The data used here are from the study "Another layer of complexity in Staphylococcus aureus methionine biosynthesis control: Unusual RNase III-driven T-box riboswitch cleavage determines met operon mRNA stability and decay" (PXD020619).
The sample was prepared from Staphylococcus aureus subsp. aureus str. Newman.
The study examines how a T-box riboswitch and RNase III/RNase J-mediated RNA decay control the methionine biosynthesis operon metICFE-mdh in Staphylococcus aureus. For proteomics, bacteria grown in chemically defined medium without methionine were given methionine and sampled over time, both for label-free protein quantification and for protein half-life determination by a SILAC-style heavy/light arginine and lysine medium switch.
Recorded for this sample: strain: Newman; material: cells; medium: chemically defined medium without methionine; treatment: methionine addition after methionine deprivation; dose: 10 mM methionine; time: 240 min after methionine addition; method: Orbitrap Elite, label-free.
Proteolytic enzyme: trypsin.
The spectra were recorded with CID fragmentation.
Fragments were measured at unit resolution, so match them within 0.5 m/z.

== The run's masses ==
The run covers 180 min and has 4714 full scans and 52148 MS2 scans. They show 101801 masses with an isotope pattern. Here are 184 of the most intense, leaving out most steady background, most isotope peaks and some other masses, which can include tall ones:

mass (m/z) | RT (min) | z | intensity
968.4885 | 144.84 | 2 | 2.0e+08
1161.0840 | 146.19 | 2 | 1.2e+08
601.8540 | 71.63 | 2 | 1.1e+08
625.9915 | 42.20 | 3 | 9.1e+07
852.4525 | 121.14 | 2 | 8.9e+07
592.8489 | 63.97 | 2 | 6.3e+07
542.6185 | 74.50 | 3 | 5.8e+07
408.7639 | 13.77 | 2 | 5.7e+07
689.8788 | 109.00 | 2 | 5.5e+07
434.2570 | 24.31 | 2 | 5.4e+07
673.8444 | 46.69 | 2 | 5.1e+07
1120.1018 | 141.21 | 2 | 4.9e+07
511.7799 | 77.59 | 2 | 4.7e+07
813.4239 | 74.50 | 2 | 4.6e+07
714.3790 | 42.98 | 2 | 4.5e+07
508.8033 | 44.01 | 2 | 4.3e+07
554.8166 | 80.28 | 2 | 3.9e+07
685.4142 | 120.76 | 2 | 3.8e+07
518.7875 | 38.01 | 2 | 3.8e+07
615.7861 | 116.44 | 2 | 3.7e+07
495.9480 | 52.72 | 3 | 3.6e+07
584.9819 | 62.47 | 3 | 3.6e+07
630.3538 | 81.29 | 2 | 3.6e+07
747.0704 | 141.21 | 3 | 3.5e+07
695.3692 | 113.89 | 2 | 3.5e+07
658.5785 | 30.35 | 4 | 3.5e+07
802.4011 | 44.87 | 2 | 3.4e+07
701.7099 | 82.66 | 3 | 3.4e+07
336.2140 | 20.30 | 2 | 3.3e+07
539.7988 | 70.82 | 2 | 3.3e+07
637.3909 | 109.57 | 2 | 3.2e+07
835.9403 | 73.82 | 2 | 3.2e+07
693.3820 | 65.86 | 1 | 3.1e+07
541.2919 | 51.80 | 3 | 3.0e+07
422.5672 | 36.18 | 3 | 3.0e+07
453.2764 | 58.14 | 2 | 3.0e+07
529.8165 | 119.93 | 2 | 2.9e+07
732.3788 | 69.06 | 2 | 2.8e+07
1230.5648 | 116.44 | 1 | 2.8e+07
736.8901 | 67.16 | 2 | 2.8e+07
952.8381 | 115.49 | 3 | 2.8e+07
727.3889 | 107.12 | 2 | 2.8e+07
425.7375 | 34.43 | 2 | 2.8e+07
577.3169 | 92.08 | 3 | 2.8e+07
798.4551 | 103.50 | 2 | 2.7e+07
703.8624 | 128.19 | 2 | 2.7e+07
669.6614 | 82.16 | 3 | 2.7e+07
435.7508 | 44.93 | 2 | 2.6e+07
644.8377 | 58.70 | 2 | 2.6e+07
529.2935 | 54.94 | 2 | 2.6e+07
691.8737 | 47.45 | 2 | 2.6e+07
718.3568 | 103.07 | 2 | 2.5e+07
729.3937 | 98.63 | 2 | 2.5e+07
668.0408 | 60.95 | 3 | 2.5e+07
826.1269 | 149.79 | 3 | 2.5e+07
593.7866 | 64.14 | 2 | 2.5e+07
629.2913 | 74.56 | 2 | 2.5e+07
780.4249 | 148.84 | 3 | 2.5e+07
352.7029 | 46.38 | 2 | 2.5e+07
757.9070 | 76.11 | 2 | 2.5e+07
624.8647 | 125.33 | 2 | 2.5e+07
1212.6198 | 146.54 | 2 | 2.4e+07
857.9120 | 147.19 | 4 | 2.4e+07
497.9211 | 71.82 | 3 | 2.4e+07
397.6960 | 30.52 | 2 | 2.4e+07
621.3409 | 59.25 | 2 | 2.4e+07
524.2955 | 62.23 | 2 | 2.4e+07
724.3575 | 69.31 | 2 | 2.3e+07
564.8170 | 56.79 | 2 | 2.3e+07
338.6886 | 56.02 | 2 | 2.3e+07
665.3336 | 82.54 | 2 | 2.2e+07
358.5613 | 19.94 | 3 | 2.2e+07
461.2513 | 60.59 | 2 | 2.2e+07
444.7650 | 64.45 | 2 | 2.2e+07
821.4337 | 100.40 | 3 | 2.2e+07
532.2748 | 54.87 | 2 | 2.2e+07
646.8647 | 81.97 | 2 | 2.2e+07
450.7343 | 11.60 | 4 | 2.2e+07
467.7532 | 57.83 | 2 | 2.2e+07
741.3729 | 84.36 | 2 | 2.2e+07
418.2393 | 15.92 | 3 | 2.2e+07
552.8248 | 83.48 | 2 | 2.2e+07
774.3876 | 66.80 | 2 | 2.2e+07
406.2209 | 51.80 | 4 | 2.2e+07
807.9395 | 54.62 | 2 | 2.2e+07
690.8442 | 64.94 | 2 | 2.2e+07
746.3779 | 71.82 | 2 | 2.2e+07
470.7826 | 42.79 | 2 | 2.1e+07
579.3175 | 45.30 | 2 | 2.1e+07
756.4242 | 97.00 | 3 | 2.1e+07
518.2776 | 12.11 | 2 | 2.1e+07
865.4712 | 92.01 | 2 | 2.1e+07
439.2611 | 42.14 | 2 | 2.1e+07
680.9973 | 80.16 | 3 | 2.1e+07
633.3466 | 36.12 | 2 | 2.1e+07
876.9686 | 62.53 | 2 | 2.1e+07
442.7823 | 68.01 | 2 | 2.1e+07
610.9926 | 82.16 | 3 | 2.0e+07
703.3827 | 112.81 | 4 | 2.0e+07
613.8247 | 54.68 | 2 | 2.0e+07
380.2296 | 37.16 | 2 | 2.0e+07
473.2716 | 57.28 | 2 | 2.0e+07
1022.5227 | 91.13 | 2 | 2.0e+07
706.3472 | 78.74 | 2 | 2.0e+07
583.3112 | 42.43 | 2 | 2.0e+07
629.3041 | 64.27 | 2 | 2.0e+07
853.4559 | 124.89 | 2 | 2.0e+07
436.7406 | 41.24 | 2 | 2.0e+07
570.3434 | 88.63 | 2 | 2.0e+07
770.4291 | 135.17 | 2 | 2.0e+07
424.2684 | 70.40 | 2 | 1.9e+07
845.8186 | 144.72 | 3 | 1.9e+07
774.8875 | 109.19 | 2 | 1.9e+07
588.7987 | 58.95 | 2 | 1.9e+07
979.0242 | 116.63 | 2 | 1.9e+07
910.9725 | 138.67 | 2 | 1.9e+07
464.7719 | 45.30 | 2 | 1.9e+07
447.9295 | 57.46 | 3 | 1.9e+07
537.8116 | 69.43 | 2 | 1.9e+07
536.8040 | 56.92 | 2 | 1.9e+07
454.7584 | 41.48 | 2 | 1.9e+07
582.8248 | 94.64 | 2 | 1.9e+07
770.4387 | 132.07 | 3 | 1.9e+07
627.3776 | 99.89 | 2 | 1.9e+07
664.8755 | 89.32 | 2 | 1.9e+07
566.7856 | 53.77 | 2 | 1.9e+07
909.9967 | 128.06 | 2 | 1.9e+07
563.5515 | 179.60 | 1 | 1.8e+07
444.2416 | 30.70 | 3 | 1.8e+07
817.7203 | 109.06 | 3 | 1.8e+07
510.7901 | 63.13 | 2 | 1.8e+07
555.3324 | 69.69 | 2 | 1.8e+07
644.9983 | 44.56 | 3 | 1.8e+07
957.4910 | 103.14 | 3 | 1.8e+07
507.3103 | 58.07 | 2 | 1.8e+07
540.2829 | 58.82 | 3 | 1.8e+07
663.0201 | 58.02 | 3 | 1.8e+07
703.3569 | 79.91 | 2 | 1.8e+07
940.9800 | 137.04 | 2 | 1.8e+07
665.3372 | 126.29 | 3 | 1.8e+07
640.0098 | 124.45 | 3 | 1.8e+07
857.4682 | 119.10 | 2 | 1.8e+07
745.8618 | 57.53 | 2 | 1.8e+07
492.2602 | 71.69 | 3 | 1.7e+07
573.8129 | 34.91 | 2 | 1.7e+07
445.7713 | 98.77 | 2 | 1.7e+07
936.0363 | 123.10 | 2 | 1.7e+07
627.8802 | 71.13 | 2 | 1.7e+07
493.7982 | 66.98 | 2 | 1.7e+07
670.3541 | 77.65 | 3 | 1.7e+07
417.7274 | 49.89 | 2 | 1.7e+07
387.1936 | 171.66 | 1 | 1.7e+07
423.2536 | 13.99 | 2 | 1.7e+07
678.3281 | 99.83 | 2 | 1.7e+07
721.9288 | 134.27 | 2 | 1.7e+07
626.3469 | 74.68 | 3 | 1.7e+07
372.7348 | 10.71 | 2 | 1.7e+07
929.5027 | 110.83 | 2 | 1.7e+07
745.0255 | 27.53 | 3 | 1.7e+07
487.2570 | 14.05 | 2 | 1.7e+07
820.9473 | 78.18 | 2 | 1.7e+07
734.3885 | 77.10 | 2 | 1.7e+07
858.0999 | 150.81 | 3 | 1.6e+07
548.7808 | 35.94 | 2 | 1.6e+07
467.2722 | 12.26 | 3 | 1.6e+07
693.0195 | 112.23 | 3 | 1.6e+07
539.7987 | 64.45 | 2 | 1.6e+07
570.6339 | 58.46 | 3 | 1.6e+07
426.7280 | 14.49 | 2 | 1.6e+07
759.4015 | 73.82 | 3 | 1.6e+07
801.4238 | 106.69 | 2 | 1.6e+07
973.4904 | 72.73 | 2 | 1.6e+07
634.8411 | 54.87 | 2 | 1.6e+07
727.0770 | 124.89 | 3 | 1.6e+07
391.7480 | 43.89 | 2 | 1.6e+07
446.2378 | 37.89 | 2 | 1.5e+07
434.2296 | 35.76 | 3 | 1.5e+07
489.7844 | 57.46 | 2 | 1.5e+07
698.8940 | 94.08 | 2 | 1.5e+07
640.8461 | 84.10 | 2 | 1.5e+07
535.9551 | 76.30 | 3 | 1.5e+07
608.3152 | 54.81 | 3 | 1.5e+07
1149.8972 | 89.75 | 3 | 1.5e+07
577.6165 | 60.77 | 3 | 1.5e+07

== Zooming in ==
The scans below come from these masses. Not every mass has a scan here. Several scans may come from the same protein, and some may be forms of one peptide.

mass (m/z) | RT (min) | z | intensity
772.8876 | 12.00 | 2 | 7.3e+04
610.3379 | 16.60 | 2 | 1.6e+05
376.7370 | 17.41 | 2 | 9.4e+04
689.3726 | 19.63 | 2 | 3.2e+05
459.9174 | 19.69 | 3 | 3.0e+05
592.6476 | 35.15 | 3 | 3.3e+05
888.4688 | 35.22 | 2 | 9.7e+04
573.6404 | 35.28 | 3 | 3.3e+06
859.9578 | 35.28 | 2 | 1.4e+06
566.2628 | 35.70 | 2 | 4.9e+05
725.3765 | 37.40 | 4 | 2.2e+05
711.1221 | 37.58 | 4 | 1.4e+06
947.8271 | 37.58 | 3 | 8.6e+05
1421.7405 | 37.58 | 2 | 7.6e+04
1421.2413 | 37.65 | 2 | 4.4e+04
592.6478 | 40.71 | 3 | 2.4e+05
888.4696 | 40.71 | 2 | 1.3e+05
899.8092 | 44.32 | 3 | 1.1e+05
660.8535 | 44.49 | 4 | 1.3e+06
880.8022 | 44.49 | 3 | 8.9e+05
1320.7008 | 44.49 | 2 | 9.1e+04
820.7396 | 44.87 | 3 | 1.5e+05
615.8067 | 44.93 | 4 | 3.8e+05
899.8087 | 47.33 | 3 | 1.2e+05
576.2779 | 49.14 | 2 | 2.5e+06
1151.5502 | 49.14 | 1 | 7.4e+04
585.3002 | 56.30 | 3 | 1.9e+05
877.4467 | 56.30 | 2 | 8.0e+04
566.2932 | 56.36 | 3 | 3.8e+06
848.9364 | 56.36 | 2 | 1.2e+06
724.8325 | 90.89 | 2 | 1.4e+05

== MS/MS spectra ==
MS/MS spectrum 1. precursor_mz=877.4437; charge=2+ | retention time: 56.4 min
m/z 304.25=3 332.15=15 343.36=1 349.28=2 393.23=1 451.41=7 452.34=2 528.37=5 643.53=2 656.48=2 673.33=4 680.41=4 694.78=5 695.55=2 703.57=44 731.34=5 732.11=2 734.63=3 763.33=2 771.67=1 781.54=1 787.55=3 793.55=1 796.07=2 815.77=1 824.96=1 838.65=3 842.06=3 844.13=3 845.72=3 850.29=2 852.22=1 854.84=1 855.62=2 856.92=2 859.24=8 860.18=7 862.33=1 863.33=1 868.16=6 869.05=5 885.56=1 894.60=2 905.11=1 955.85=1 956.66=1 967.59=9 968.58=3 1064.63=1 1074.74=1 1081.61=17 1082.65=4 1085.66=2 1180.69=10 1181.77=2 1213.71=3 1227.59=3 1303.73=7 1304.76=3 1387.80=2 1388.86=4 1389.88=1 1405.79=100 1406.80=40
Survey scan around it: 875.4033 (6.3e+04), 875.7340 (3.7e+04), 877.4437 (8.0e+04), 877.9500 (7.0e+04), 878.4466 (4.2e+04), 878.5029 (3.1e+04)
ID: YK[Carbamidomethyl]PQVNSSINDYIR
Confidence: 45%
Runners-up: [Carbamidomethyl]-YKPQVNSSINDYIR 30%
The site of the modification is ambiguous.
Protein: Bifunctional autolysin (atl, P0C5Z8), if the peptide is right
Explained peaks, taking the likeliest candidate:
- y3, 451.41
- y5, 680.41
- y6, 793.55
- y8, 967.59
- y9, 1081.61
- y10, 1180.69
- y12, 1405.79
- y12^2+, 703.57
- b2, 349.28
- b5, 673.33
- b6, 787.55
- b11, 1303.73
- y12-17, 1388.86
- b2-17, 332.15
- b5-17, 656.48
- y3 isotope, 452.34
- y8 isotope, 968.58
- y9 isotope, 1082.65
- y10 isotope, 1181.77
- b11 isotope, 1304.76
- y12-17 isotope, 1389.88
- y12 isotope, 1406.80

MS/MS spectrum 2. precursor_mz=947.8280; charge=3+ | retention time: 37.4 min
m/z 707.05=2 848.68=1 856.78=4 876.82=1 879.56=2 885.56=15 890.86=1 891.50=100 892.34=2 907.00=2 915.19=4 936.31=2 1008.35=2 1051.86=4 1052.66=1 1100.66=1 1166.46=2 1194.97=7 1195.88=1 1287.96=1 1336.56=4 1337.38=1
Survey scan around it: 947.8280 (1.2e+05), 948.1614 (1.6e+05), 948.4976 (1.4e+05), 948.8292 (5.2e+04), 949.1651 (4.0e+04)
ID: VAPWGTQSTTTPTTPSKPTTPSKPSTGK
Confidence: 90%
Protein: a variant or close relative of Bifunctional autolysin (atl, P0C5Z8)
Explained peaks:
- y17^2+, 856.78
- y20^2+, 1008.35
- y21^2+, 1051.86
- y24^2+, 1194.97
- y26^2+, 1336.56
- y26^3+, 891.50
- y27^3+, 915.19

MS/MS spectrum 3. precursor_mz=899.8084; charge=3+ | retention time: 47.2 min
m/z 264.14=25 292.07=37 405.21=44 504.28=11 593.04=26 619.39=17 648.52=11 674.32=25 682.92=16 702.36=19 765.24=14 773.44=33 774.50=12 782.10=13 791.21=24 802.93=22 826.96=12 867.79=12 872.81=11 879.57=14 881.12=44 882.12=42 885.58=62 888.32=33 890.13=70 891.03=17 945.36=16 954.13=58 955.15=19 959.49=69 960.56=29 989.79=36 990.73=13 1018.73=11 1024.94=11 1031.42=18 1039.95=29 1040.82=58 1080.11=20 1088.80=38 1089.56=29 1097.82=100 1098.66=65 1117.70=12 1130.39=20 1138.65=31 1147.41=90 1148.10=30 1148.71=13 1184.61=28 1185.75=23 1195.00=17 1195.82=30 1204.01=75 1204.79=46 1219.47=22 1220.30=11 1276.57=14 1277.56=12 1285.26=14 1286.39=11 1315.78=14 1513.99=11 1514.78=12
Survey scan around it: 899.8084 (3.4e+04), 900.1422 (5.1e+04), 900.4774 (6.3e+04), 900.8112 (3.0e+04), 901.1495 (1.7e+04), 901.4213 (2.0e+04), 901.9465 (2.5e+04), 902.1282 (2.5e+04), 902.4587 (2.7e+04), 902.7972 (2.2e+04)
ID: [Carbamidomethyl]-AYLVDTAKPTPTPTPKPSTPTTNNK
Confidence: 70%
Protein: a variant or close relative of Bifunctional autolysin (atl, P0C5Z8), if the peptide is right
Explained peaks:
- y6, 674.32
- y9, 959.49
- y11, 1184.61
- y11^2+, 593.04
- y17^2+, 890.13
- y18^2+, 954.13
- y19^2+, 989.79
- y20^2+, 1039.95
- y21^2+, 1097.82
- y22^2+, 1147.41
- y22^3+, 765.24
- y23^2+, 1204.01
- y23^3+, 802.93
- y24^2+, 1285.26
- b2, 292.07
- b3, 405.21
- b4, 504.28
- b5, 619.39
- b10, 1117.70
- b12, 1315.78
- b23^2+, 1219.47
- y13-18^2+, 682.92
- y15-18^2+, 782.10
- b6-18, 702.36
- b7-18, 773.44
- a2, 264.14
- y15^2+ or b7, 791.21
- b7-18 isotope, 774.50
- y9 isotope, 960.56
- y11 isotope, 1185.75

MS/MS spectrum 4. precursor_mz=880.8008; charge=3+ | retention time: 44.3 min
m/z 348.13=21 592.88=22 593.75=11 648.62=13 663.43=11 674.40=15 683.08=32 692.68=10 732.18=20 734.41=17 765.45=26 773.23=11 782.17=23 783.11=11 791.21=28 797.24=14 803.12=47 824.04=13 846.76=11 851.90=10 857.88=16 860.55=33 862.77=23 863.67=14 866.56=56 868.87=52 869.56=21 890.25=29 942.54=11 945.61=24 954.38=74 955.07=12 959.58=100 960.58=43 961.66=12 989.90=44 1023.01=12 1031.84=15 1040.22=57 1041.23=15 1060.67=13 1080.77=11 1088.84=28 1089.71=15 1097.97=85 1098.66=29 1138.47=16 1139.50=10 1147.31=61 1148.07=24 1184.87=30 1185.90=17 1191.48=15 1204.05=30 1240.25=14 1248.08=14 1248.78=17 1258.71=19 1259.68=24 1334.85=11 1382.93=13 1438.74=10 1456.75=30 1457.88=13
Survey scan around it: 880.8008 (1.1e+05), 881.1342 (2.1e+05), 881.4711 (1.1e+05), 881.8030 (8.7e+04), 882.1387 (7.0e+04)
ID: AYLVDTAKPTPTPTPKPSTPTTNNK
Confidence: 99%
Protein: a variant or close relative of Bifunctional autolysin (atl, P0C5Z8)
Explained peaks:
- y6, 674.40
- y11, 1184.87
- y13, 1382.93
- y15^2+, 791.21
- y18^2+, 954.38
- y19^2+, 989.90
- y20^2+, 1040.22
- y21^2+, 1097.97
- y22^2+, 1147.31
- y22^3+, 765.45
- y23^2+, 1204.05
- y23^3+, 803.12
- b6, 663.43
- b7, 734.41
- b10, 1060.67
- b12, 1258.71
- b14, 1456.75
- b24^2+, 1248.08
- y8 or b8, 862.77
- y17^2+ or b17^2+, 890.25
- b9-17 or y9-17, 942.54
- y9 or b9, 959.58
- y11 isotope, 1185.90
- b14 isotope, 1457.88

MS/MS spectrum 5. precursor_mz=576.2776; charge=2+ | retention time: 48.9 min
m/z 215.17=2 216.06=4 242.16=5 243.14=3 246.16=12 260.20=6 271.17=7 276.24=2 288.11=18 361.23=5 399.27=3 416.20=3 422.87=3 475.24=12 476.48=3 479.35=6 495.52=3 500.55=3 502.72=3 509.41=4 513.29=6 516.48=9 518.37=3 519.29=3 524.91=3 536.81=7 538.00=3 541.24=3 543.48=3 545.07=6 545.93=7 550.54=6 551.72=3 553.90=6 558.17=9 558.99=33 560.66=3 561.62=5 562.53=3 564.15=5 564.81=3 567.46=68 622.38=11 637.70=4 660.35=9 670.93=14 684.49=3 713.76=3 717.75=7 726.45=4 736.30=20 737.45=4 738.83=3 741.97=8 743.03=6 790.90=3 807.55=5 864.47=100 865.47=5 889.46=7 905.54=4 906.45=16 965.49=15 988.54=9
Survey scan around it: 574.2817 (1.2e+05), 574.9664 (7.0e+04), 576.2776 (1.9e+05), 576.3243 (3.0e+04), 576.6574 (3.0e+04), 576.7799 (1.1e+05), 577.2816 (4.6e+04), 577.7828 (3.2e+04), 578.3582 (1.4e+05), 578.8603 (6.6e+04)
ID: WTGANFNDVK
Confidence: 99%
Protein: a variant or close relative of Bifunctional autolysin (atl, P0C5Z8)
Explained peaks:
- y2, 246.16
- y3, 361.23
- y4, 475.24
- y5, 622.38
- y6, 736.30
- y8, 864.47
- y9, 965.49
- b2, 288.11
- b4, 416.20
- b8, 906.45
- b5-17, 513.29
- b6-17, 660.35
- b9-17, 988.54
- a2, 260.20
- prec-18^2+, 567.46
- y6 isotope, 737.45
- y8 isotope, 865.47

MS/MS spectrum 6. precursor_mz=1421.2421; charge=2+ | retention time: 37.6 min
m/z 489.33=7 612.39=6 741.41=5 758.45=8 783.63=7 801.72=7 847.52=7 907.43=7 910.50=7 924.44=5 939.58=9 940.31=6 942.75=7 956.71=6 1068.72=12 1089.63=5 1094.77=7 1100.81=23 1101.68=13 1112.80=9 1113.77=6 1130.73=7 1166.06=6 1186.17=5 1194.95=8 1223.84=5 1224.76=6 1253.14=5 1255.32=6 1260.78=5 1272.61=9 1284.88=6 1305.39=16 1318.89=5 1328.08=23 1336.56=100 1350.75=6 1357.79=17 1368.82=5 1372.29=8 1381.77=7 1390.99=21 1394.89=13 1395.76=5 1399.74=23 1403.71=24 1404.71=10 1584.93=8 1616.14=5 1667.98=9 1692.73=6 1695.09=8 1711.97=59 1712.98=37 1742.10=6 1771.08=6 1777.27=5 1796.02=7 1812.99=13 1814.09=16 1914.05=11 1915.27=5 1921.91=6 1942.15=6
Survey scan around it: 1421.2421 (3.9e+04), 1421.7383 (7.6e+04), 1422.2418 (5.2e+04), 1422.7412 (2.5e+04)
ID: VAPWGTQSTTTPTTPSKPTTPSKPSTGK
Confidence: 90%
Protein: a variant or close relative of Bifunctional autolysin (atl, P0C5Z8)
Explained peaks:
- y5, 489.33
- y8, 801.72
- y11, 1100.81
- y17, 1711.97
- y18, 1812.99
- y19, 1914.05
- y23^2+, 1166.06
- y24^2+, 1194.95
- y26^2+, 1336.56
- b6, 612.39
- b11, 1130.73
- b17, 1742.10
- y14-18, 1394.89
- y18-17, 1796.02
- b9-18, 910.50
- b19-18, 1921.91
- y11 isotope, 1101.68
- y17 isotope, 1712.98
- y18 isotope, 1814.09

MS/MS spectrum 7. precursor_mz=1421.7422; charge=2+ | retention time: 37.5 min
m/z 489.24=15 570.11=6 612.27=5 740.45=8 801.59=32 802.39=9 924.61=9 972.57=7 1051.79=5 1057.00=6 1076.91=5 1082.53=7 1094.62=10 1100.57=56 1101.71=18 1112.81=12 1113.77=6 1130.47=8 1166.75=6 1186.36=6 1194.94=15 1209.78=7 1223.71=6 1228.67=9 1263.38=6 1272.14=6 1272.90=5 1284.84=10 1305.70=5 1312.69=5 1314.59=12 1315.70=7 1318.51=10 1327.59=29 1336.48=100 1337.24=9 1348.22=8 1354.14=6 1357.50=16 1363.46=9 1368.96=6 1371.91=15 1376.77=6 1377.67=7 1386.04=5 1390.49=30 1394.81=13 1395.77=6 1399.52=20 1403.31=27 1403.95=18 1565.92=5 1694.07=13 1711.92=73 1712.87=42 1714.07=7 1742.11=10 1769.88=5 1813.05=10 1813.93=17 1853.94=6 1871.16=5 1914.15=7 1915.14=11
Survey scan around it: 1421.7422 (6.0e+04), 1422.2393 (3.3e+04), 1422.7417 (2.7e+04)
ID: VAPWGTQSTTTPTTPSKPTTPSKPSTGK picked at isotope +1
Confidence: 99%
Protein: a variant or close relative of Bifunctional autolysin (atl, P0C5Z8)
Explained peaks:
- y5, 489.24
- y8, 801.59
- y11, 1100.57
- y12, 1228.67
- y13, 1315.70
- y17, 1711.92
- y18, 1813.05
- y19, 1914.15
- y21^2+, 1051.79
- y24^2+, 1194.94
- y26^2+, 1336.48
- y27^2+, 1371.91
- b6, 612.27
- b7, 740.45
- b11, 1130.47
- b27^2+, 1348.22
- y11-18, 1082.53
- y14-18, 1394.81
- y8 isotope, 802.39
- y11 isotope, 1101.71
- y17 isotope, 1712.87

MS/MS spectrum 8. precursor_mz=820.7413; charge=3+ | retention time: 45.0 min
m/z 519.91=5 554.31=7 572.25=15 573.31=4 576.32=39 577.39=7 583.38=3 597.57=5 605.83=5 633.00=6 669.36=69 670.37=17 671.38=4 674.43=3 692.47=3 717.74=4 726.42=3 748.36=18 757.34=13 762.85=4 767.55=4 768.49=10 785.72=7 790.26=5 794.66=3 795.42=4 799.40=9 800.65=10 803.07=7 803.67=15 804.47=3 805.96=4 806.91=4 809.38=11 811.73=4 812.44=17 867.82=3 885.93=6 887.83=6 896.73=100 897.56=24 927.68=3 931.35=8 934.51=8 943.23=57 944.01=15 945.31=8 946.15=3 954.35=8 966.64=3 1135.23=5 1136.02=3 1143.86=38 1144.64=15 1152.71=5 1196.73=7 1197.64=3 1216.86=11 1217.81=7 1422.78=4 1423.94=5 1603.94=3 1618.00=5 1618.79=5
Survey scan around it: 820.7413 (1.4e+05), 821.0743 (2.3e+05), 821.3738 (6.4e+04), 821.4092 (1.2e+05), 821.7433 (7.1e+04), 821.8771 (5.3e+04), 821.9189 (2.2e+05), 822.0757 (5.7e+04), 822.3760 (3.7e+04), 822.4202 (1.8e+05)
ID: YAYRN[Deamidated]GVGRPEGIVVHDTANDR
Confidence: 98%
Protein: Bifunctional autolysin (atl, P0C5Z8)
Explained peaks:
- y5, 576.32
- y11, 1196.73
- y13, 1422.78
- y17^2+, 896.73
- y18^2+, 954.35
- b4, 554.31
- b5, 669.36
- b6, 726.42
- b9^2+, 519.91
- b11^2+, 633.00
- b14^2+, 767.55
- b17^2+, 943.23
- b21^2+, 1143.86
- y15-18^2+, 809.38
- y5 isotope, 577.39
- b5 isotope, 670.37
- y11 isotope, 1197.64

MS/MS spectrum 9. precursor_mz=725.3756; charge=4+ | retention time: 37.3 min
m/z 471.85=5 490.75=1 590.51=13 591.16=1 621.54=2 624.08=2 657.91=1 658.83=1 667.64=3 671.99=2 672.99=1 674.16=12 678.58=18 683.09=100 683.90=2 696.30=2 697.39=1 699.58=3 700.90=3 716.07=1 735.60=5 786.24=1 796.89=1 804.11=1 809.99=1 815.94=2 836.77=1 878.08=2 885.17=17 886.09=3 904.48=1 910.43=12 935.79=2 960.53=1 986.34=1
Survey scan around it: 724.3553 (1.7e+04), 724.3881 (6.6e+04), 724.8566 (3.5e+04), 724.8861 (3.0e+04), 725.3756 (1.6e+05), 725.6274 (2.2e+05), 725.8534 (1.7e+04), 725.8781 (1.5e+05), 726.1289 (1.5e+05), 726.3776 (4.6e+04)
ID: VAPWGTQSTTTPTTPSKPTTPSK[Carbamidomethyl]PSTGK
Confidence: 20%
Runners-up: VAPWGTQSTTTPTTPSK[Carbamidomethyl]PTTPSKPSTGK 15%
The site of the modification is ambiguous.
Protein: a variant or close relative of Bifunctional autolysin (atl, P0C5Z8), if the peptide is right
Explained peaks, taking the likeliest candidate:
- y6, 674.16
- y14^2+, 735.60
- y17^2+, 885.17
- y17^3+, 590.51
- y18^3+, 624.08
- y24^3+, 815.94
- b9-18 or y26^3+, 910.43

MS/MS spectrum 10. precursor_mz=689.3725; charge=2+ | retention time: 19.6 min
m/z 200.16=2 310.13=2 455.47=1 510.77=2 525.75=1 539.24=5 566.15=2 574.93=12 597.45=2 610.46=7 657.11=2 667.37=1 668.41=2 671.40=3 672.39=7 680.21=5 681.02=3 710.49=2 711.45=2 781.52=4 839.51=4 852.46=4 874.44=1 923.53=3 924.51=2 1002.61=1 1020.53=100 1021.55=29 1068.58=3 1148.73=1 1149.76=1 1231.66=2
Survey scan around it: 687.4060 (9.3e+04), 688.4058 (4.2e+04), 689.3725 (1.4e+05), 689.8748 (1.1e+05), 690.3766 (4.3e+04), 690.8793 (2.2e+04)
ID: SAAKPAALETQYK
Confidence: 99%
Protein: Bifunctional autolysin (atl, P0C5Z8)
Explained peaks:
- y4, 539.24
- y5, 668.41
- y6, 781.52
- y7, 852.46
- y9, 1020.53
- y10^2+, 574.93
- y11^2+, 610.46
- b7, 597.45
- b8, 710.49
- b9, 839.51
- b11, 1068.58
- b12, 1231.66
- y9 isotope, 1021.55

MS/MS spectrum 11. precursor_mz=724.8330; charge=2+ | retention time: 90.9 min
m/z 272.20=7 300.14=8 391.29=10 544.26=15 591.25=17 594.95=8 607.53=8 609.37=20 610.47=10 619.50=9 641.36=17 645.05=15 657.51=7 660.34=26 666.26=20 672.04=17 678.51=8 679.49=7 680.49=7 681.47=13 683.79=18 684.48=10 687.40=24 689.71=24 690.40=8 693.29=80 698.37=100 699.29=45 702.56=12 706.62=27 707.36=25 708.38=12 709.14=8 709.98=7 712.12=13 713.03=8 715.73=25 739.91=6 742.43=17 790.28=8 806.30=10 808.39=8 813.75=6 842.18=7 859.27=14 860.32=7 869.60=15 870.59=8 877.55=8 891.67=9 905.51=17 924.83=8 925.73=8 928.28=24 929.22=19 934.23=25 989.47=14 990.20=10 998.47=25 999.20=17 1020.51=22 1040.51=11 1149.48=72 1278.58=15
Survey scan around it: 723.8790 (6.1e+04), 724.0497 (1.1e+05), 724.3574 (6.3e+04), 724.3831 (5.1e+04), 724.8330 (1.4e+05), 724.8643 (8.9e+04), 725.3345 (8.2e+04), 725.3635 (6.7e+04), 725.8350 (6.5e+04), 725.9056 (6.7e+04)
ID: [Carbamidomethyl]-IEEDYTSYFPK
Confidence: 75%
Runners-up: IE[Carbamidomethyl]EDYTSYFPK 5%
The site of the modification is ambiguous.
Protein: Bifunctional autolysin (atl, P0C5Z8), if the peptide is right
Explained peaks, taking the likeliest candidate:
- y3, 391.29
- y5, 641.36
- y6, 742.43
- y7, 905.51
- y8, 1020.51
- y9, 1149.48
- y10, 1278.58
- b2, 300.14
- b4, 544.26
- b5, 707.36
- b6, 808.39
- b6-18, 790.28
- b8-18, 1040.51
- a2, 272.20
- prec-18^2+, 715.73
- b5 isotope, 708.38

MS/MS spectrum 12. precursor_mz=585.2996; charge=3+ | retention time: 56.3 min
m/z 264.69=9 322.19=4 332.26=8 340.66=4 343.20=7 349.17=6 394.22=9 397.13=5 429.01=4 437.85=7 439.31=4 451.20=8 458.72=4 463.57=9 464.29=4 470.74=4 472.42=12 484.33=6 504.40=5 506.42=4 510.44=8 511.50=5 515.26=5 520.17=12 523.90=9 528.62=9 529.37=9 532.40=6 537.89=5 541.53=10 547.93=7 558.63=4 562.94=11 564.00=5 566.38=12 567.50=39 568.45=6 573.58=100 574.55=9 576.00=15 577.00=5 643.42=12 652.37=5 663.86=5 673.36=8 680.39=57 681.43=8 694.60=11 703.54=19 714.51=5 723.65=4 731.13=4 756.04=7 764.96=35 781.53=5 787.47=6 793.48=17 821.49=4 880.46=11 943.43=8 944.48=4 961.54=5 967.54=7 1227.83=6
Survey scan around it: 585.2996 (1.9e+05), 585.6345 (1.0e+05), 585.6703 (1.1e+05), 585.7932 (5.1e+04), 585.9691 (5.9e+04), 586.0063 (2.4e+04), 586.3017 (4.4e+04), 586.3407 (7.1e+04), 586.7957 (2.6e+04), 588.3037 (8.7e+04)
ID: [Carbamidomethyl]-YKPQVNSSINDYIR
Confidence: 45%
Runners-up: YK[Carbamidomethyl]PQVNSSINDYIR 25%
The site of the modification is ambiguous.
Protein: Bifunctional autolysin (atl, P0C5Z8), if the peptide is right
Explained peaks, taking the likeliest candidate:
- y3, 451.20
- y4, 566.38
- y5, 680.39
- y6, 793.48
- y7, 880.46
- y8, 967.54
- y8^2+, 484.33
- y9^2+, 541.53
- y12^2+, 703.54
- b2, 349.17
- b5, 673.36
- b6, 787.47
- b6^2+, 394.22
- b7^2+, 437.85
- b8, 961.54
- b9^2+, 537.89
- b11^2+, 652.37
- y12-18^2+, 694.60
- b8-18, 943.43
- b8-18^2+, 472.42
- b11-18^2+, 643.42
- y5 isotope, 681.43

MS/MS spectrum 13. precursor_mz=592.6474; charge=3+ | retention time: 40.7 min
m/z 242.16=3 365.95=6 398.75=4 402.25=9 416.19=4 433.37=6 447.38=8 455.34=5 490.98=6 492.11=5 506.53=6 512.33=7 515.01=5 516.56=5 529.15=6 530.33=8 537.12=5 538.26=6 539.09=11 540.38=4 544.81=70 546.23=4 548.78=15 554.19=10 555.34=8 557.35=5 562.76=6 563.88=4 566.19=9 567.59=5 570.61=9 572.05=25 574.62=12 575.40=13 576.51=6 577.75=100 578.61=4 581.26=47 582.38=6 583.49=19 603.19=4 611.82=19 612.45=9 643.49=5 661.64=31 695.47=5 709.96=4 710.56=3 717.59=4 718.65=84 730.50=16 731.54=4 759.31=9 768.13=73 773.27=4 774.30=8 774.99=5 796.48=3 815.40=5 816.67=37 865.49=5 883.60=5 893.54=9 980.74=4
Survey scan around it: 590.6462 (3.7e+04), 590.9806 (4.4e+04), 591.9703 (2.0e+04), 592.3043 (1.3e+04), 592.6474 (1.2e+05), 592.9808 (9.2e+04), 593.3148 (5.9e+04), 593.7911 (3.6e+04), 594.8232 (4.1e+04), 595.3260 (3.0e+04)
ID: [Carbamidomethyl]-SPVNVNQSYSIKPGTK
Confidence: 85%
Protein: a variant or close relative of Bifunctional autolysin (atl, P0C5Z8)
Explained peaks:
- y4, 402.25
- y5, 530.33
- y6, 643.49
- y7, 730.50
- y8, 893.54
- y8^2+, 447.38
- y9^2+, 490.98
- y11^2+, 611.82
- y12^2+, 661.64
- y13^2+, 718.65
- y14^2+, 768.13
- y15^2+, 816.67
- y15^3+, 544.81
- b2, 242.16
- b4, 455.34
- b5, 554.19
- b7, 796.48
- b15^2+, 815.40
- y7 isotope, 731.54

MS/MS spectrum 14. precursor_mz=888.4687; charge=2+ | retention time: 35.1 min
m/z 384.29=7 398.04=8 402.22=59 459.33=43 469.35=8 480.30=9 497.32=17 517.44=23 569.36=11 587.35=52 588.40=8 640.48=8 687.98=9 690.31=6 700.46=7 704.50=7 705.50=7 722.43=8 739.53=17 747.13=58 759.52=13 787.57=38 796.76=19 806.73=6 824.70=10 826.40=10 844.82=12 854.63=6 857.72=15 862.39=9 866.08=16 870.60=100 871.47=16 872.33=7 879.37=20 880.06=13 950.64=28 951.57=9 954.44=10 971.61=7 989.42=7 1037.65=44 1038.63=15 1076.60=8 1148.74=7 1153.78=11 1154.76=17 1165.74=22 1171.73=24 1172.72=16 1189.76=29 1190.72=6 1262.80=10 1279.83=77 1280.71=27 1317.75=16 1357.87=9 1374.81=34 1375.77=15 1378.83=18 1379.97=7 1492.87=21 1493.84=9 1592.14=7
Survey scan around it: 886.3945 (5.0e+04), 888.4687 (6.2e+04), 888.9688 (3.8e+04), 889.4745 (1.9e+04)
ID: SPVNVNQSYSIK[Carbamidomethyl]PGTK
Confidence: 90%
Protein: a variant or close relative of Bifunctional autolysin (atl, P0C5Z8)
Explained peaks:
- y4, 402.22
- y5, 587.35
- y6, 700.46
- y7, 787.57
- y8, 950.64
- y9, 1037.65
- y10, 1165.74
- y11, 1279.83
- y11^2+, 640.48
- y12, 1378.83
- y12^2+, 690.31
- y13, 1492.87
- y13^2+, 747.13
- y14^2+, 796.76
- b5, 497.32
- b7, 739.53
- b8, 826.40
- b9, 989.42
- b10, 1076.60
- b11, 1189.76
- b12, 1374.81
- b12^2+, 687.98
- y4-18, 384.29
- y5-18, 569.36
- y10-17, 1148.74
- y11-17, 1262.80
- b5-17, 480.30
- b7-17, 722.43
- b9-18, 971.61
- b11-18, 1171.73
- a5, 469.35
- prec-18^2+, 879.37
- y5 isotope, 588.40
- y8 isotope, 951.57
- y9 isotope, 1038.63
- b11-18 isotope, 1172.72
- b11 isotope, 1190.72
- y11 isotope, 1280.71
- b12 isotope, 1375.77
- y12 isotope, 1379.97
- y13 isotope, 1493.84

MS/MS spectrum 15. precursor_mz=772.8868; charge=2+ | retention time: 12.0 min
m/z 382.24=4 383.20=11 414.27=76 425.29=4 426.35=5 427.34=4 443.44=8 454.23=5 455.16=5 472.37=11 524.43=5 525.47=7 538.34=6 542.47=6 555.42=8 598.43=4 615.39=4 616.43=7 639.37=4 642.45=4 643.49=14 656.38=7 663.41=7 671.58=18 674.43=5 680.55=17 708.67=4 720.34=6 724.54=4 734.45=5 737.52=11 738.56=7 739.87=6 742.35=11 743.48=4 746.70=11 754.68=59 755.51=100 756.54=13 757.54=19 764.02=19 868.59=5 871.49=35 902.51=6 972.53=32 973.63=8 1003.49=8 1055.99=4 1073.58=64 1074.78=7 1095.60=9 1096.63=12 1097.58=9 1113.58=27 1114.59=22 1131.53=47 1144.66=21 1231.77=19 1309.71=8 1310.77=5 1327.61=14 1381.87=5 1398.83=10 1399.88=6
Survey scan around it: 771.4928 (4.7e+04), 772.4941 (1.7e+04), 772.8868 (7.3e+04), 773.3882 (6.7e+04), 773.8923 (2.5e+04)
ID: ANQSATTNNTQPVAK
Confidence: 99%
Protein: Bifunctional autolysin (atl, P0C5Z8)
Explained peaks:
- y4, 414.27
- y5, 542.47
- y6, 643.49
- y7, 757.54
- y8, 871.49
- y9, 972.53
- y10, 1073.58
- y11, 1144.66
- y12, 1231.77
- y12^2+, 616.43
- y13^2+, 680.55
- y14^2+, 737.52
- b5, 472.37
- b7, 674.43
- b9, 902.51
- b10, 1003.49
- b11, 1131.53
- b13, 1327.61
- b14, 1398.83
- y5-18, 524.43
- y5-17, 525.47
- y13-18^2+, 671.58
- b4-18, 383.20
- b5-18, 454.23
- b6-18, 555.42
- b7-18, 656.38
- b11-18, 1113.58
- b13-18, 1309.71
- prec-18^2+, 764.02
- y9 isotope, 973.63
- y10 isotope, 1074.78
- b14 isotope, 1399.88

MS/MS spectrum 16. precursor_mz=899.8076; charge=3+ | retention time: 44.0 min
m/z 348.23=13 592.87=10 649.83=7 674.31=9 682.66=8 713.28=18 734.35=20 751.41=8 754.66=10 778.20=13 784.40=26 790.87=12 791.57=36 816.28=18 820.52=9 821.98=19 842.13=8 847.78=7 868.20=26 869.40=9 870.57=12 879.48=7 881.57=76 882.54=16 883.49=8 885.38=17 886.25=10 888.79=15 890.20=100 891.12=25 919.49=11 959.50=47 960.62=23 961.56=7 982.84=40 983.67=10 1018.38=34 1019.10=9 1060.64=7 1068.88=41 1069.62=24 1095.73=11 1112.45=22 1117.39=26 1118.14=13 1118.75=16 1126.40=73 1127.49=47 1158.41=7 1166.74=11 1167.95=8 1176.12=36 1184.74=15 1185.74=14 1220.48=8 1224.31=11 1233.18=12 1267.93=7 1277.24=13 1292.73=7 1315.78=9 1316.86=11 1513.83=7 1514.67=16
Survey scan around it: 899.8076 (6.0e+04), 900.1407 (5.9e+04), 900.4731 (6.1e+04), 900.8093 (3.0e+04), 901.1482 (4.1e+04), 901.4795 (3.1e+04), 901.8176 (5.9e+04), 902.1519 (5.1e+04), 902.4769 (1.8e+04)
Against scan 4, this peptide measures about 57.02 Da heavier. Shared peaks include that scan's b7, y6, y11 and y15^2+. Shifted by that mass, divided by the ion's charge: scan 4's b12 to 1315.78, b14 to 1513.83, y18^2+ to 982.84, y19^2+ to 1018.38, y20^2+ to 1068.88.
ID: AYLVDTAK[Carbamidomethyl]PTPTPTPKPSTPTTNNK
Confidence: 75%
Protein: a variant or close relative of Bifunctional autolysin (atl, P0C5Z8), if the peptide is right
Explained peaks:
- y6, 674.31
- y9, 959.50
- y11, 1184.74
- y11^2+, 592.87
- y15^2+, 790.87
- y17^2+, 890.20
- y18^2+, 982.84
- y19^2+, 1018.38
- y20^2+, 1068.88
- y21^2+, 1126.40
- y21^3+, 751.41
- y22^3+, 784.40
- y23^3+, 821.98
- b3, 348.23
- b7, 734.35
- b8, 919.49
- b12, 1315.78
- b14, 1513.83
- y10-18, 1069.62
- b10 or y21-18^2+, 1117.39
- y22-18^2+ or y11-18, 1166.74
- y9 isotope, 960.62

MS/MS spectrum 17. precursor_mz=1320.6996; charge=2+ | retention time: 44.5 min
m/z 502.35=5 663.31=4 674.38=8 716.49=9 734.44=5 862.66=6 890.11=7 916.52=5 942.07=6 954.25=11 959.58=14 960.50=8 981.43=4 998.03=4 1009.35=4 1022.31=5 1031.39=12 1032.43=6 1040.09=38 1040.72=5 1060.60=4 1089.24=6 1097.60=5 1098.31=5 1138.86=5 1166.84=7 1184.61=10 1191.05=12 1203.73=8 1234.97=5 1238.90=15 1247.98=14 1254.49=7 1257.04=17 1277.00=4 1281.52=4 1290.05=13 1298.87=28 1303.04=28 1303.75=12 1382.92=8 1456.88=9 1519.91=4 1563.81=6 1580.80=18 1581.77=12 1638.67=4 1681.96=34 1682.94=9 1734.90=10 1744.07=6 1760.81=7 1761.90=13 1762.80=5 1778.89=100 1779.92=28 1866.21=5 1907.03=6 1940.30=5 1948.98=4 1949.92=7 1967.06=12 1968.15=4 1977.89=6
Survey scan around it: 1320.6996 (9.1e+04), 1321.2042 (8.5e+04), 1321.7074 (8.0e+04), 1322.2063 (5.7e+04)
Same neutral mass as scan 4, at another charge and at about the same time. Recurring here: that scan's b24^2+, y6, y11, y13, y18^2+, y20^2+, y21^2+ and y23^2+.
ID: AYLVDTAKPTPTPTPKPSTPTTNNK
Confidence: 99%
Protein: a variant or close relative of Bifunctional autolysin (atl, P0C5Z8)
Explained peaks:
- y6, 674.38
- y11, 1184.61
- y13, 1382.92
- y15, 1580.80
- y16, 1681.96
- y17, 1778.89
- y18, 1907.03
- y18^2+, 954.25
- y20^2+, 1040.09
- y21^2+, 1097.60
- y23^2+, 1203.73
- b6, 663.31
- b7, 734.44
- b10, 1060.60
- b14, 1456.88
- b18, 1866.21
- b19, 1967.06
- b23^2+, 1191.05
- b24^2+, 1247.98
- y15-17, 1563.81
- y20-18^2+, 1031.39
- b7-18, 716.49
- b19-18, 1948.98
- b19-17, 1949.92
- b9 or y9, 959.58
- b17-17 or y17-17, 1761.90
- y15 isotope, 1581.77
- y16 isotope, 1682.94
- y17 isotope, 1779.92
- b19 isotope, 1968.15

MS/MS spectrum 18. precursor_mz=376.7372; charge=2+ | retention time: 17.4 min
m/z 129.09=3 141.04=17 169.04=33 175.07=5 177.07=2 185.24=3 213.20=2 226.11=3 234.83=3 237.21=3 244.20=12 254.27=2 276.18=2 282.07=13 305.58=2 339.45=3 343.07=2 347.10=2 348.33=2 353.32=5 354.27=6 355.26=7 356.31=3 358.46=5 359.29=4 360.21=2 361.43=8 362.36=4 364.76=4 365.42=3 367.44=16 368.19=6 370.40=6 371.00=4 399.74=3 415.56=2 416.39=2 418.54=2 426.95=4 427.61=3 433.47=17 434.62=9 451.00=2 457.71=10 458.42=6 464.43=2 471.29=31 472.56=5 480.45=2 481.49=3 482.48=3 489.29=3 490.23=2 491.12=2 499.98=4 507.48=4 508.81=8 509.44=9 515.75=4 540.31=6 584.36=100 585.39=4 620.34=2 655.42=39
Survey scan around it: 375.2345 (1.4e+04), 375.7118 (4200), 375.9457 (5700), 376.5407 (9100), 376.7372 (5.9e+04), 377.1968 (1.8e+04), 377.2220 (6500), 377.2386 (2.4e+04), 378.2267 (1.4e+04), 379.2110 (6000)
ID: PAIVQPK
Confidence: 95%
Protein: Bifunctional autolysin (atl, P0C5Z8)
Explained peaks:
- y2, 244.20
- y4, 471.29
- y5, 584.36
- y6, 655.42
- b2, 169.04
- b3, 282.07
- b5, 509.44
- y1-18, 129.09
- y2-18, 226.11
- a2, 141.04
- a3, 254.27
- y5 isotope, 585.39

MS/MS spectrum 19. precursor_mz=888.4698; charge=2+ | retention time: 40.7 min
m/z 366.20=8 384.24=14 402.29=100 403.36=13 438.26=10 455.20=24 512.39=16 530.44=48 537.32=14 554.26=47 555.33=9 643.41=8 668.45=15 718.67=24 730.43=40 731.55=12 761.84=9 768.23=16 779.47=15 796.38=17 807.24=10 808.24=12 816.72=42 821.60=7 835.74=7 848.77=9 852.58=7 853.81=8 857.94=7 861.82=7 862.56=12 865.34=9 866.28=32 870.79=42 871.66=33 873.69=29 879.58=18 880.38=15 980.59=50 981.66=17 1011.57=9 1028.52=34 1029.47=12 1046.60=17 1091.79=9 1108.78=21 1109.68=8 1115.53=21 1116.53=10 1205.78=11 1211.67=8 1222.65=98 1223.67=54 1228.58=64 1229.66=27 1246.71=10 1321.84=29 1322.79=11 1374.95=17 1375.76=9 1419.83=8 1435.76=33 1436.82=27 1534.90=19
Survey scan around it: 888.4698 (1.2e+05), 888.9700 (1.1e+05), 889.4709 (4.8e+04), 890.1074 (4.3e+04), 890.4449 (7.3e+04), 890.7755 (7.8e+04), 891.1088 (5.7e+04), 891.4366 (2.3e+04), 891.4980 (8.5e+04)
The same neutral mass as scan 13, in a different charge state and at about the same time. Recurring here: that scan's b5, b7, y4, y5, y6, y7, y13^2+ and y15^2+.
ID: [Carbamidomethyl]-SPVNVNQSYSIKPGTK
Confidence: 75%
Protein: a variant or close relative of Bifunctional autolysin (atl, P0C5Z8), if the peptide is right
Explained peaks:
- y4, 402.29
- y5, 530.44
- y6, 643.41
- y7, 730.43
- y9, 980.59
- y10, 1108.78
- y11, 1222.65
- y12, 1321.84
- y13, 1435.76
- y13^2+, 718.67
- y14, 1534.90
- y15^2+, 816.72
- b4, 455.20
- b5, 554.26
- b6, 668.45
- b7, 796.38
- b9, 1046.60
- b11, 1246.71
- b12, 1374.95
- y4-18, 384.24
- y5-18, 512.39
- b4-17, 438.26
- b5-17, 537.32
- b7-17, 779.47
- b8-18, 865.34
- b9-18, 1028.52
- b10-18, 1115.53
- b11-18, 1228.58
- prec-18^2+, 879.58
- y4 isotope, 403.36
- b5 isotope, 555.33
- y7 isotope, 731.55
- y9 isotope, 981.66
- y10 isotope, 1109.68
- y11 isotope, 1223.67
- y12 isotope, 1322.79
- b12 isotope, 1375.76
- y13 isotope, 1436.82

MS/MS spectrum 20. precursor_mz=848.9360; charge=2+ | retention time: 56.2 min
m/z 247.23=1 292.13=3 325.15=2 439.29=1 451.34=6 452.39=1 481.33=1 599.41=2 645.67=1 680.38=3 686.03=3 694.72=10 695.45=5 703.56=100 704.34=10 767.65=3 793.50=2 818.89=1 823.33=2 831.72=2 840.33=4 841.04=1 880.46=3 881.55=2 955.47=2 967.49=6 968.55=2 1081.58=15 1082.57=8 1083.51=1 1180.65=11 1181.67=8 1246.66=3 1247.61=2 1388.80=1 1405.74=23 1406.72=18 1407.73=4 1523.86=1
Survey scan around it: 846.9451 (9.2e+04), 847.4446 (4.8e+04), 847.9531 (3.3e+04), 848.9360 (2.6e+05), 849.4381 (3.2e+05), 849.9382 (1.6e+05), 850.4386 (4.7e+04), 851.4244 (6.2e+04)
ID: YKPQVNSSINDYIR
Confidence: 99%
Protein: Bifunctional autolysin (atl, P0C5Z8)
Explained peaks:
- y3, 451.34
- y5, 680.38
- y6, 793.50
- y7, 880.46
- y8, 967.49
- y9, 1081.58
- y10, 1180.65
- y12, 1405.74
- y12^2+, 703.56
- y13^2+, 767.65
- b2, 292.13
- b11, 1246.66
- y12-18^2+, 694.72
- b5-17, 599.41
- y3 isotope, 452.39
- y7 isotope, 881.55
- y8 isotope, 968.55
- y9 isotope, 1082.57
- y10 isotope, 1181.67
- b11 isotope, 1247.61
- y12 isotope, 1406.72

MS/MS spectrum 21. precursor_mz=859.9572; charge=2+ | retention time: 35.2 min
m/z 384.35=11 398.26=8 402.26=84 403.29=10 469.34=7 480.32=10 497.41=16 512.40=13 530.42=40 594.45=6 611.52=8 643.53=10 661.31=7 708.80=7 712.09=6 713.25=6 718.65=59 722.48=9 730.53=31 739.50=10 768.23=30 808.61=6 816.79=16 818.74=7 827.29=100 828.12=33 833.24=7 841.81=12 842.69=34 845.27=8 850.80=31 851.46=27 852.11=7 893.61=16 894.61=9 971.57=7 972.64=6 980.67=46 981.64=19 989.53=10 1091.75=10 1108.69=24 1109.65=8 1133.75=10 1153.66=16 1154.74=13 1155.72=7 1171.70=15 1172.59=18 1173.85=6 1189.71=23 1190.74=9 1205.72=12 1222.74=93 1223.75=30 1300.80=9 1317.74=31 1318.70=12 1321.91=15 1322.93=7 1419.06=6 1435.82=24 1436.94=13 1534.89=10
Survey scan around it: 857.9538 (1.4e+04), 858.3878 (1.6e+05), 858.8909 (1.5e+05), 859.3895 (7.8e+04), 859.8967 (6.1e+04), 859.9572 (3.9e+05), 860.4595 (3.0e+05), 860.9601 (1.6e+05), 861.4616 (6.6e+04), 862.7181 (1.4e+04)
Relative to scan 13, the neutral mass is about 57.02 Da lighter. The peaks in common include that scan's y5, y6, y7, y8, y12^2+, y13^2+, y14^2+ and y15^2+. Moved by the same mass: that scan's b4 to 398.26, b5 to 497.41, b7 to 739.50.
ID: SPVNVNQSYSIKPGTK
Confidence: 99%
Protein: a variant or close relative of Bifunctional autolysin (atl, P0C5Z8)
Explained peaks:
- y4, 402.26
- y5, 530.42
- y6, 643.53
- y7, 730.53
- y8, 893.61
- y9, 980.67
- y10, 1108.69
- y11, 1222.74
- y12, 1321.91
- y12^2+, 661.31
- y13, 1435.82
- y13^2+, 718.65
- y14, 1534.89
- y14^2+, 768.23
- y15^2+, 816.79
- b4, 398.26
- b5, 497.41
- b6, 611.52
- b7, 739.50
- b9, 989.53
- b11, 1189.71
- b12, 1317.74
- y4-18, 384.35
- y5-18, 512.40
- y10-17, 1091.75
- y11-17, 1205.72
- b5-17, 480.32
- b6-17, 594.45
- b7-17, 722.48
- b8-18, 808.61
- b9-18, 971.57
- b11-18, 1171.70
- b11-17, 1172.59
- b12-17, 1300.80
- a5, 469.34
- prec-18^2+, 850.80
- y4 isotope, 403.29
- y8 isotope, 894.61
- y9 isotope, 981.64
- y10 isotope, 1109.65
- b11 isotope, 1190.74
- y11 isotope, 1223.75
- b12 isotope, 1318.70
- y12 isotope, 1322.93
- y13 isotope, 1436.94

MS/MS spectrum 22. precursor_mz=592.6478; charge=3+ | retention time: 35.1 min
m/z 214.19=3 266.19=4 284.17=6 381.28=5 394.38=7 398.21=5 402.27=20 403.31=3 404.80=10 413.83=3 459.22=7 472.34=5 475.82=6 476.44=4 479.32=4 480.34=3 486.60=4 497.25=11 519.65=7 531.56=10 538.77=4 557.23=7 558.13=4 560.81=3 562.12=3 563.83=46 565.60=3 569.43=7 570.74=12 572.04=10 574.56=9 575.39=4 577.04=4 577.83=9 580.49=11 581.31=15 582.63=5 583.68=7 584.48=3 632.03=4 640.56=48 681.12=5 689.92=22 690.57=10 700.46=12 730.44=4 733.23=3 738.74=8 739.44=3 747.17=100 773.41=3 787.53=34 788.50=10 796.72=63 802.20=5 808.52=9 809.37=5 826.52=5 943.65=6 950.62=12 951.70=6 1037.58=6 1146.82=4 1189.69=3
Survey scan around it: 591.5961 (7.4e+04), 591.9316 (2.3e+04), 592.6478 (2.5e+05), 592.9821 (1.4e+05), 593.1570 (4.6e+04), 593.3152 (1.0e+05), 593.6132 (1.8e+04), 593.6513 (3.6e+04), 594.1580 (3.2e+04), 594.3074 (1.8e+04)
Same neutral mass as scan 14, in a different charge state and at about the same time. Shared peaks include scan 14's y6, y7, y8, y9, y11^2+, y12^2+, y13^2+ and y14^2+.
ID: SPVNVNQSYSIK[Carbamidomethyl]PGTK
Confidence: 70%
Protein: a variant or close relative of Bifunctional autolysin (atl, P0C5Z8), if the peptide is right
Explained peaks:
- y4, 402.27
- y6, 700.46
- y7, 787.53
- y7^2+, 394.38
- y8, 950.62
- y8^2+, 475.82
- y9, 1037.58
- y11^2+, 640.56
- y12^2+, 689.92
- y13^2+, 747.17
- y14^2+, 796.72
- y14^3+, 531.56
- y15^3+, 563.83
- b3, 284.17
- b4, 398.21
- b5, 497.25
- b7, 739.44
- b8, 826.52
- b8^2+, 413.83
- b10^2+, 538.77
- b11, 1189.69
- y5-18, 569.43
- y10-18^2+, 574.56
- b3-18, 266.19
- b4-17, 381.28
- b5-18, 479.32
- b8-18^2+, 404.80
- y4 isotope, 403.31
- y7 isotope, 788.50
- y8 isotope, 951.70

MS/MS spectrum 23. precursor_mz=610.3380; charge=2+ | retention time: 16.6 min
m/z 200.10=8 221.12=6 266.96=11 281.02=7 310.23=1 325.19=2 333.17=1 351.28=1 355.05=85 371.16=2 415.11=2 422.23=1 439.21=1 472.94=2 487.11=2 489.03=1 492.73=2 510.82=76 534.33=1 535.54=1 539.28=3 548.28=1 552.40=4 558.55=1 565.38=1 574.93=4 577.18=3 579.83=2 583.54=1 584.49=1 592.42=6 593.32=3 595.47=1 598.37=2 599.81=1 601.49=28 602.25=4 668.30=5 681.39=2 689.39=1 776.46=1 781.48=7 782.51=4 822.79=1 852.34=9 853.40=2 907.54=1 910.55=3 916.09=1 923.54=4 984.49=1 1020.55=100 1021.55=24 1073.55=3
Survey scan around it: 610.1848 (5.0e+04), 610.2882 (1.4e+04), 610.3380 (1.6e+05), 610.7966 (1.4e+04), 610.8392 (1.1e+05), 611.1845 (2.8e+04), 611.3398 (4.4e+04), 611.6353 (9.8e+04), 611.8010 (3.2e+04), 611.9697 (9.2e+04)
Relative to scan 10, the neutral mass is about 158.07 Da lighter. Shared peaks include scan 10's y4, y5, y6, y7, y9 and y10^2+. Shifted by that mass: scan 10's b8 to 552.40 (b6 here), b9 to 681.39 (b7 here), b11 to 910.55 (b9 here), b12 to 1073.55 (b10 here).
ID: AKPAALETQYK
Confidence: 99%
Protein: Bifunctional autolysin (atl, P0C5Z8)
Explained peaks:
- y2, 310.23
- y4, 539.28
- y5, 668.30
- y6, 781.48
- y7, 852.34
- y8, 923.54
- y9, 1020.55
- y9^2+, 510.82
- y10^2+, 574.93
- b2, 200.10
- b6, 552.40
- b7, 681.39
- b9, 910.55
- b10, 1073.55
- prec-18^2+, 601.49
- y7 isotope, 853.40
- y9 isotope, 1021.55

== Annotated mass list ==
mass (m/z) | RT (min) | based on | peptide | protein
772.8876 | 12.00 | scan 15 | ANQSATTNNTQPVAK | atl
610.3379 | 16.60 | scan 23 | AKPAALETQYK | atl
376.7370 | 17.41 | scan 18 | PAIVQPK | atl
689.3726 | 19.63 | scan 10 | SAAKPAALETQYK | atl
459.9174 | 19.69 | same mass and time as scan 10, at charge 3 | SAAKPAALETQYK | atl
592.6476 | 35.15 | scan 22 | SPVNVNQSYSIK[Carbamidomethyl]PGTK (uncertain) | a variant or close relative of atl, if the peptide is right
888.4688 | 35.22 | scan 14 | SPVNVNQSYSIK[Carbamidomethyl]PGTK | a variant or close relative of atl
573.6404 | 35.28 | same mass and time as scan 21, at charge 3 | SPVNVNQSYSIKPGTK | a variant or close relative of atl
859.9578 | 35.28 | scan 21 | SPVNVNQSYSIKPGTK | a variant or close relative of atl
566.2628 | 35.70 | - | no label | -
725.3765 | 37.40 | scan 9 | VAPWGTQSTTTPTTPSKPTTPSK[Carbamidomethyl]PSTGK (only a guess) | a variant or close relative of atl, if the peptide is right
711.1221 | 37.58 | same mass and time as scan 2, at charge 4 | VAPWGTQSTTTPTTPSKPTTPSKPSTGK | a variant or close relative of atl
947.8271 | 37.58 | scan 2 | VAPWGTQSTTTPTTPSKPTTPSKPSTGK | a variant or close relative of atl
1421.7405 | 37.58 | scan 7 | VAPWGTQSTTTPTTPSKPTTPSKPSTGK picked at isotope +1 | a variant or close relative of atl
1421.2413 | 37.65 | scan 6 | VAPWGTQSTTTPTTPSKPTTPSKPSTGK | a variant or close relative of atl
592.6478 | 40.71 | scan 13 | [Carbamidomethyl]-SPVNVNQSYSIKPGTK | a variant or close relative of atl
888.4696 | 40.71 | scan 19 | [Carbamidomethyl]-SPVNVNQSYSIKPGTK (uncertain) | a variant or close relative of atl, if the peptide is right
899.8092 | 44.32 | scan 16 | AYLVDTAK[Carbamidomethyl]PTPTPTPKPSTPTTNNK (uncertain) | a variant or close relative of atl, if the peptide is right
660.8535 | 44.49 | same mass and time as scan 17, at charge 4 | AYLVDTAKPTPTPTPKPSTPTTNNK | a variant or close relative of atl
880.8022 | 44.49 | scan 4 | AYLVDTAKPTPTPTPKPSTPTTNNK | a variant or close relative of atl
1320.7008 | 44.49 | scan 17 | AYLVDTAKPTPTPTPKPSTPTTNNK | a variant or close relative of atl
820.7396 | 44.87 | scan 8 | YAYRN[Deamidated]GVGRPEGIVVHDTANDR | atl
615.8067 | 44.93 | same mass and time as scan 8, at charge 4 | YAYRN[Deamidated]GVGRPEGIVVHDTANDR | atl
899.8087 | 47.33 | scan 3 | [Carbamidomethyl]-AYLVDTAKPTPTPTPKPSTPTTNNK (uncertain) | a variant or close relative of atl, if the peptide is right
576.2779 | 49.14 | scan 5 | WTGANFNDVK | a variant or close relative of atl
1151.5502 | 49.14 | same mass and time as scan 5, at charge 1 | WTGANFNDVK | a variant or close relative of atl
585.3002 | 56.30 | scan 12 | [Carbamidomethyl]-YKPQVNSSINDYIR (only a guess) | atl, if the peptide is right
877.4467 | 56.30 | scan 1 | YK[Carbamidomethyl]PQVNSSINDYIR (only a guess) | atl, if the peptide is right
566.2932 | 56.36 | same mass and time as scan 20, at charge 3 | YKPQVNSSINDYIR | atl
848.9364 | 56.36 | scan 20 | YKPQVNSSINDYIR | atl
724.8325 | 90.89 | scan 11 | [Carbamidomethyl]-IEEDYTSYFPK (uncertain) | atl, if the peptide is right

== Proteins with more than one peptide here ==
- Scans 2, 4, 5, 6, 7, 8, 10, 13, 14, 15, 17, 18, 20, 21 and 23: 10 peptides of Bifunctional autolysin (atl, P0C5Z8) or of its close relatives. Scans 1, 3, 9, 11, 12, 16, 19 and 22 may belong here too.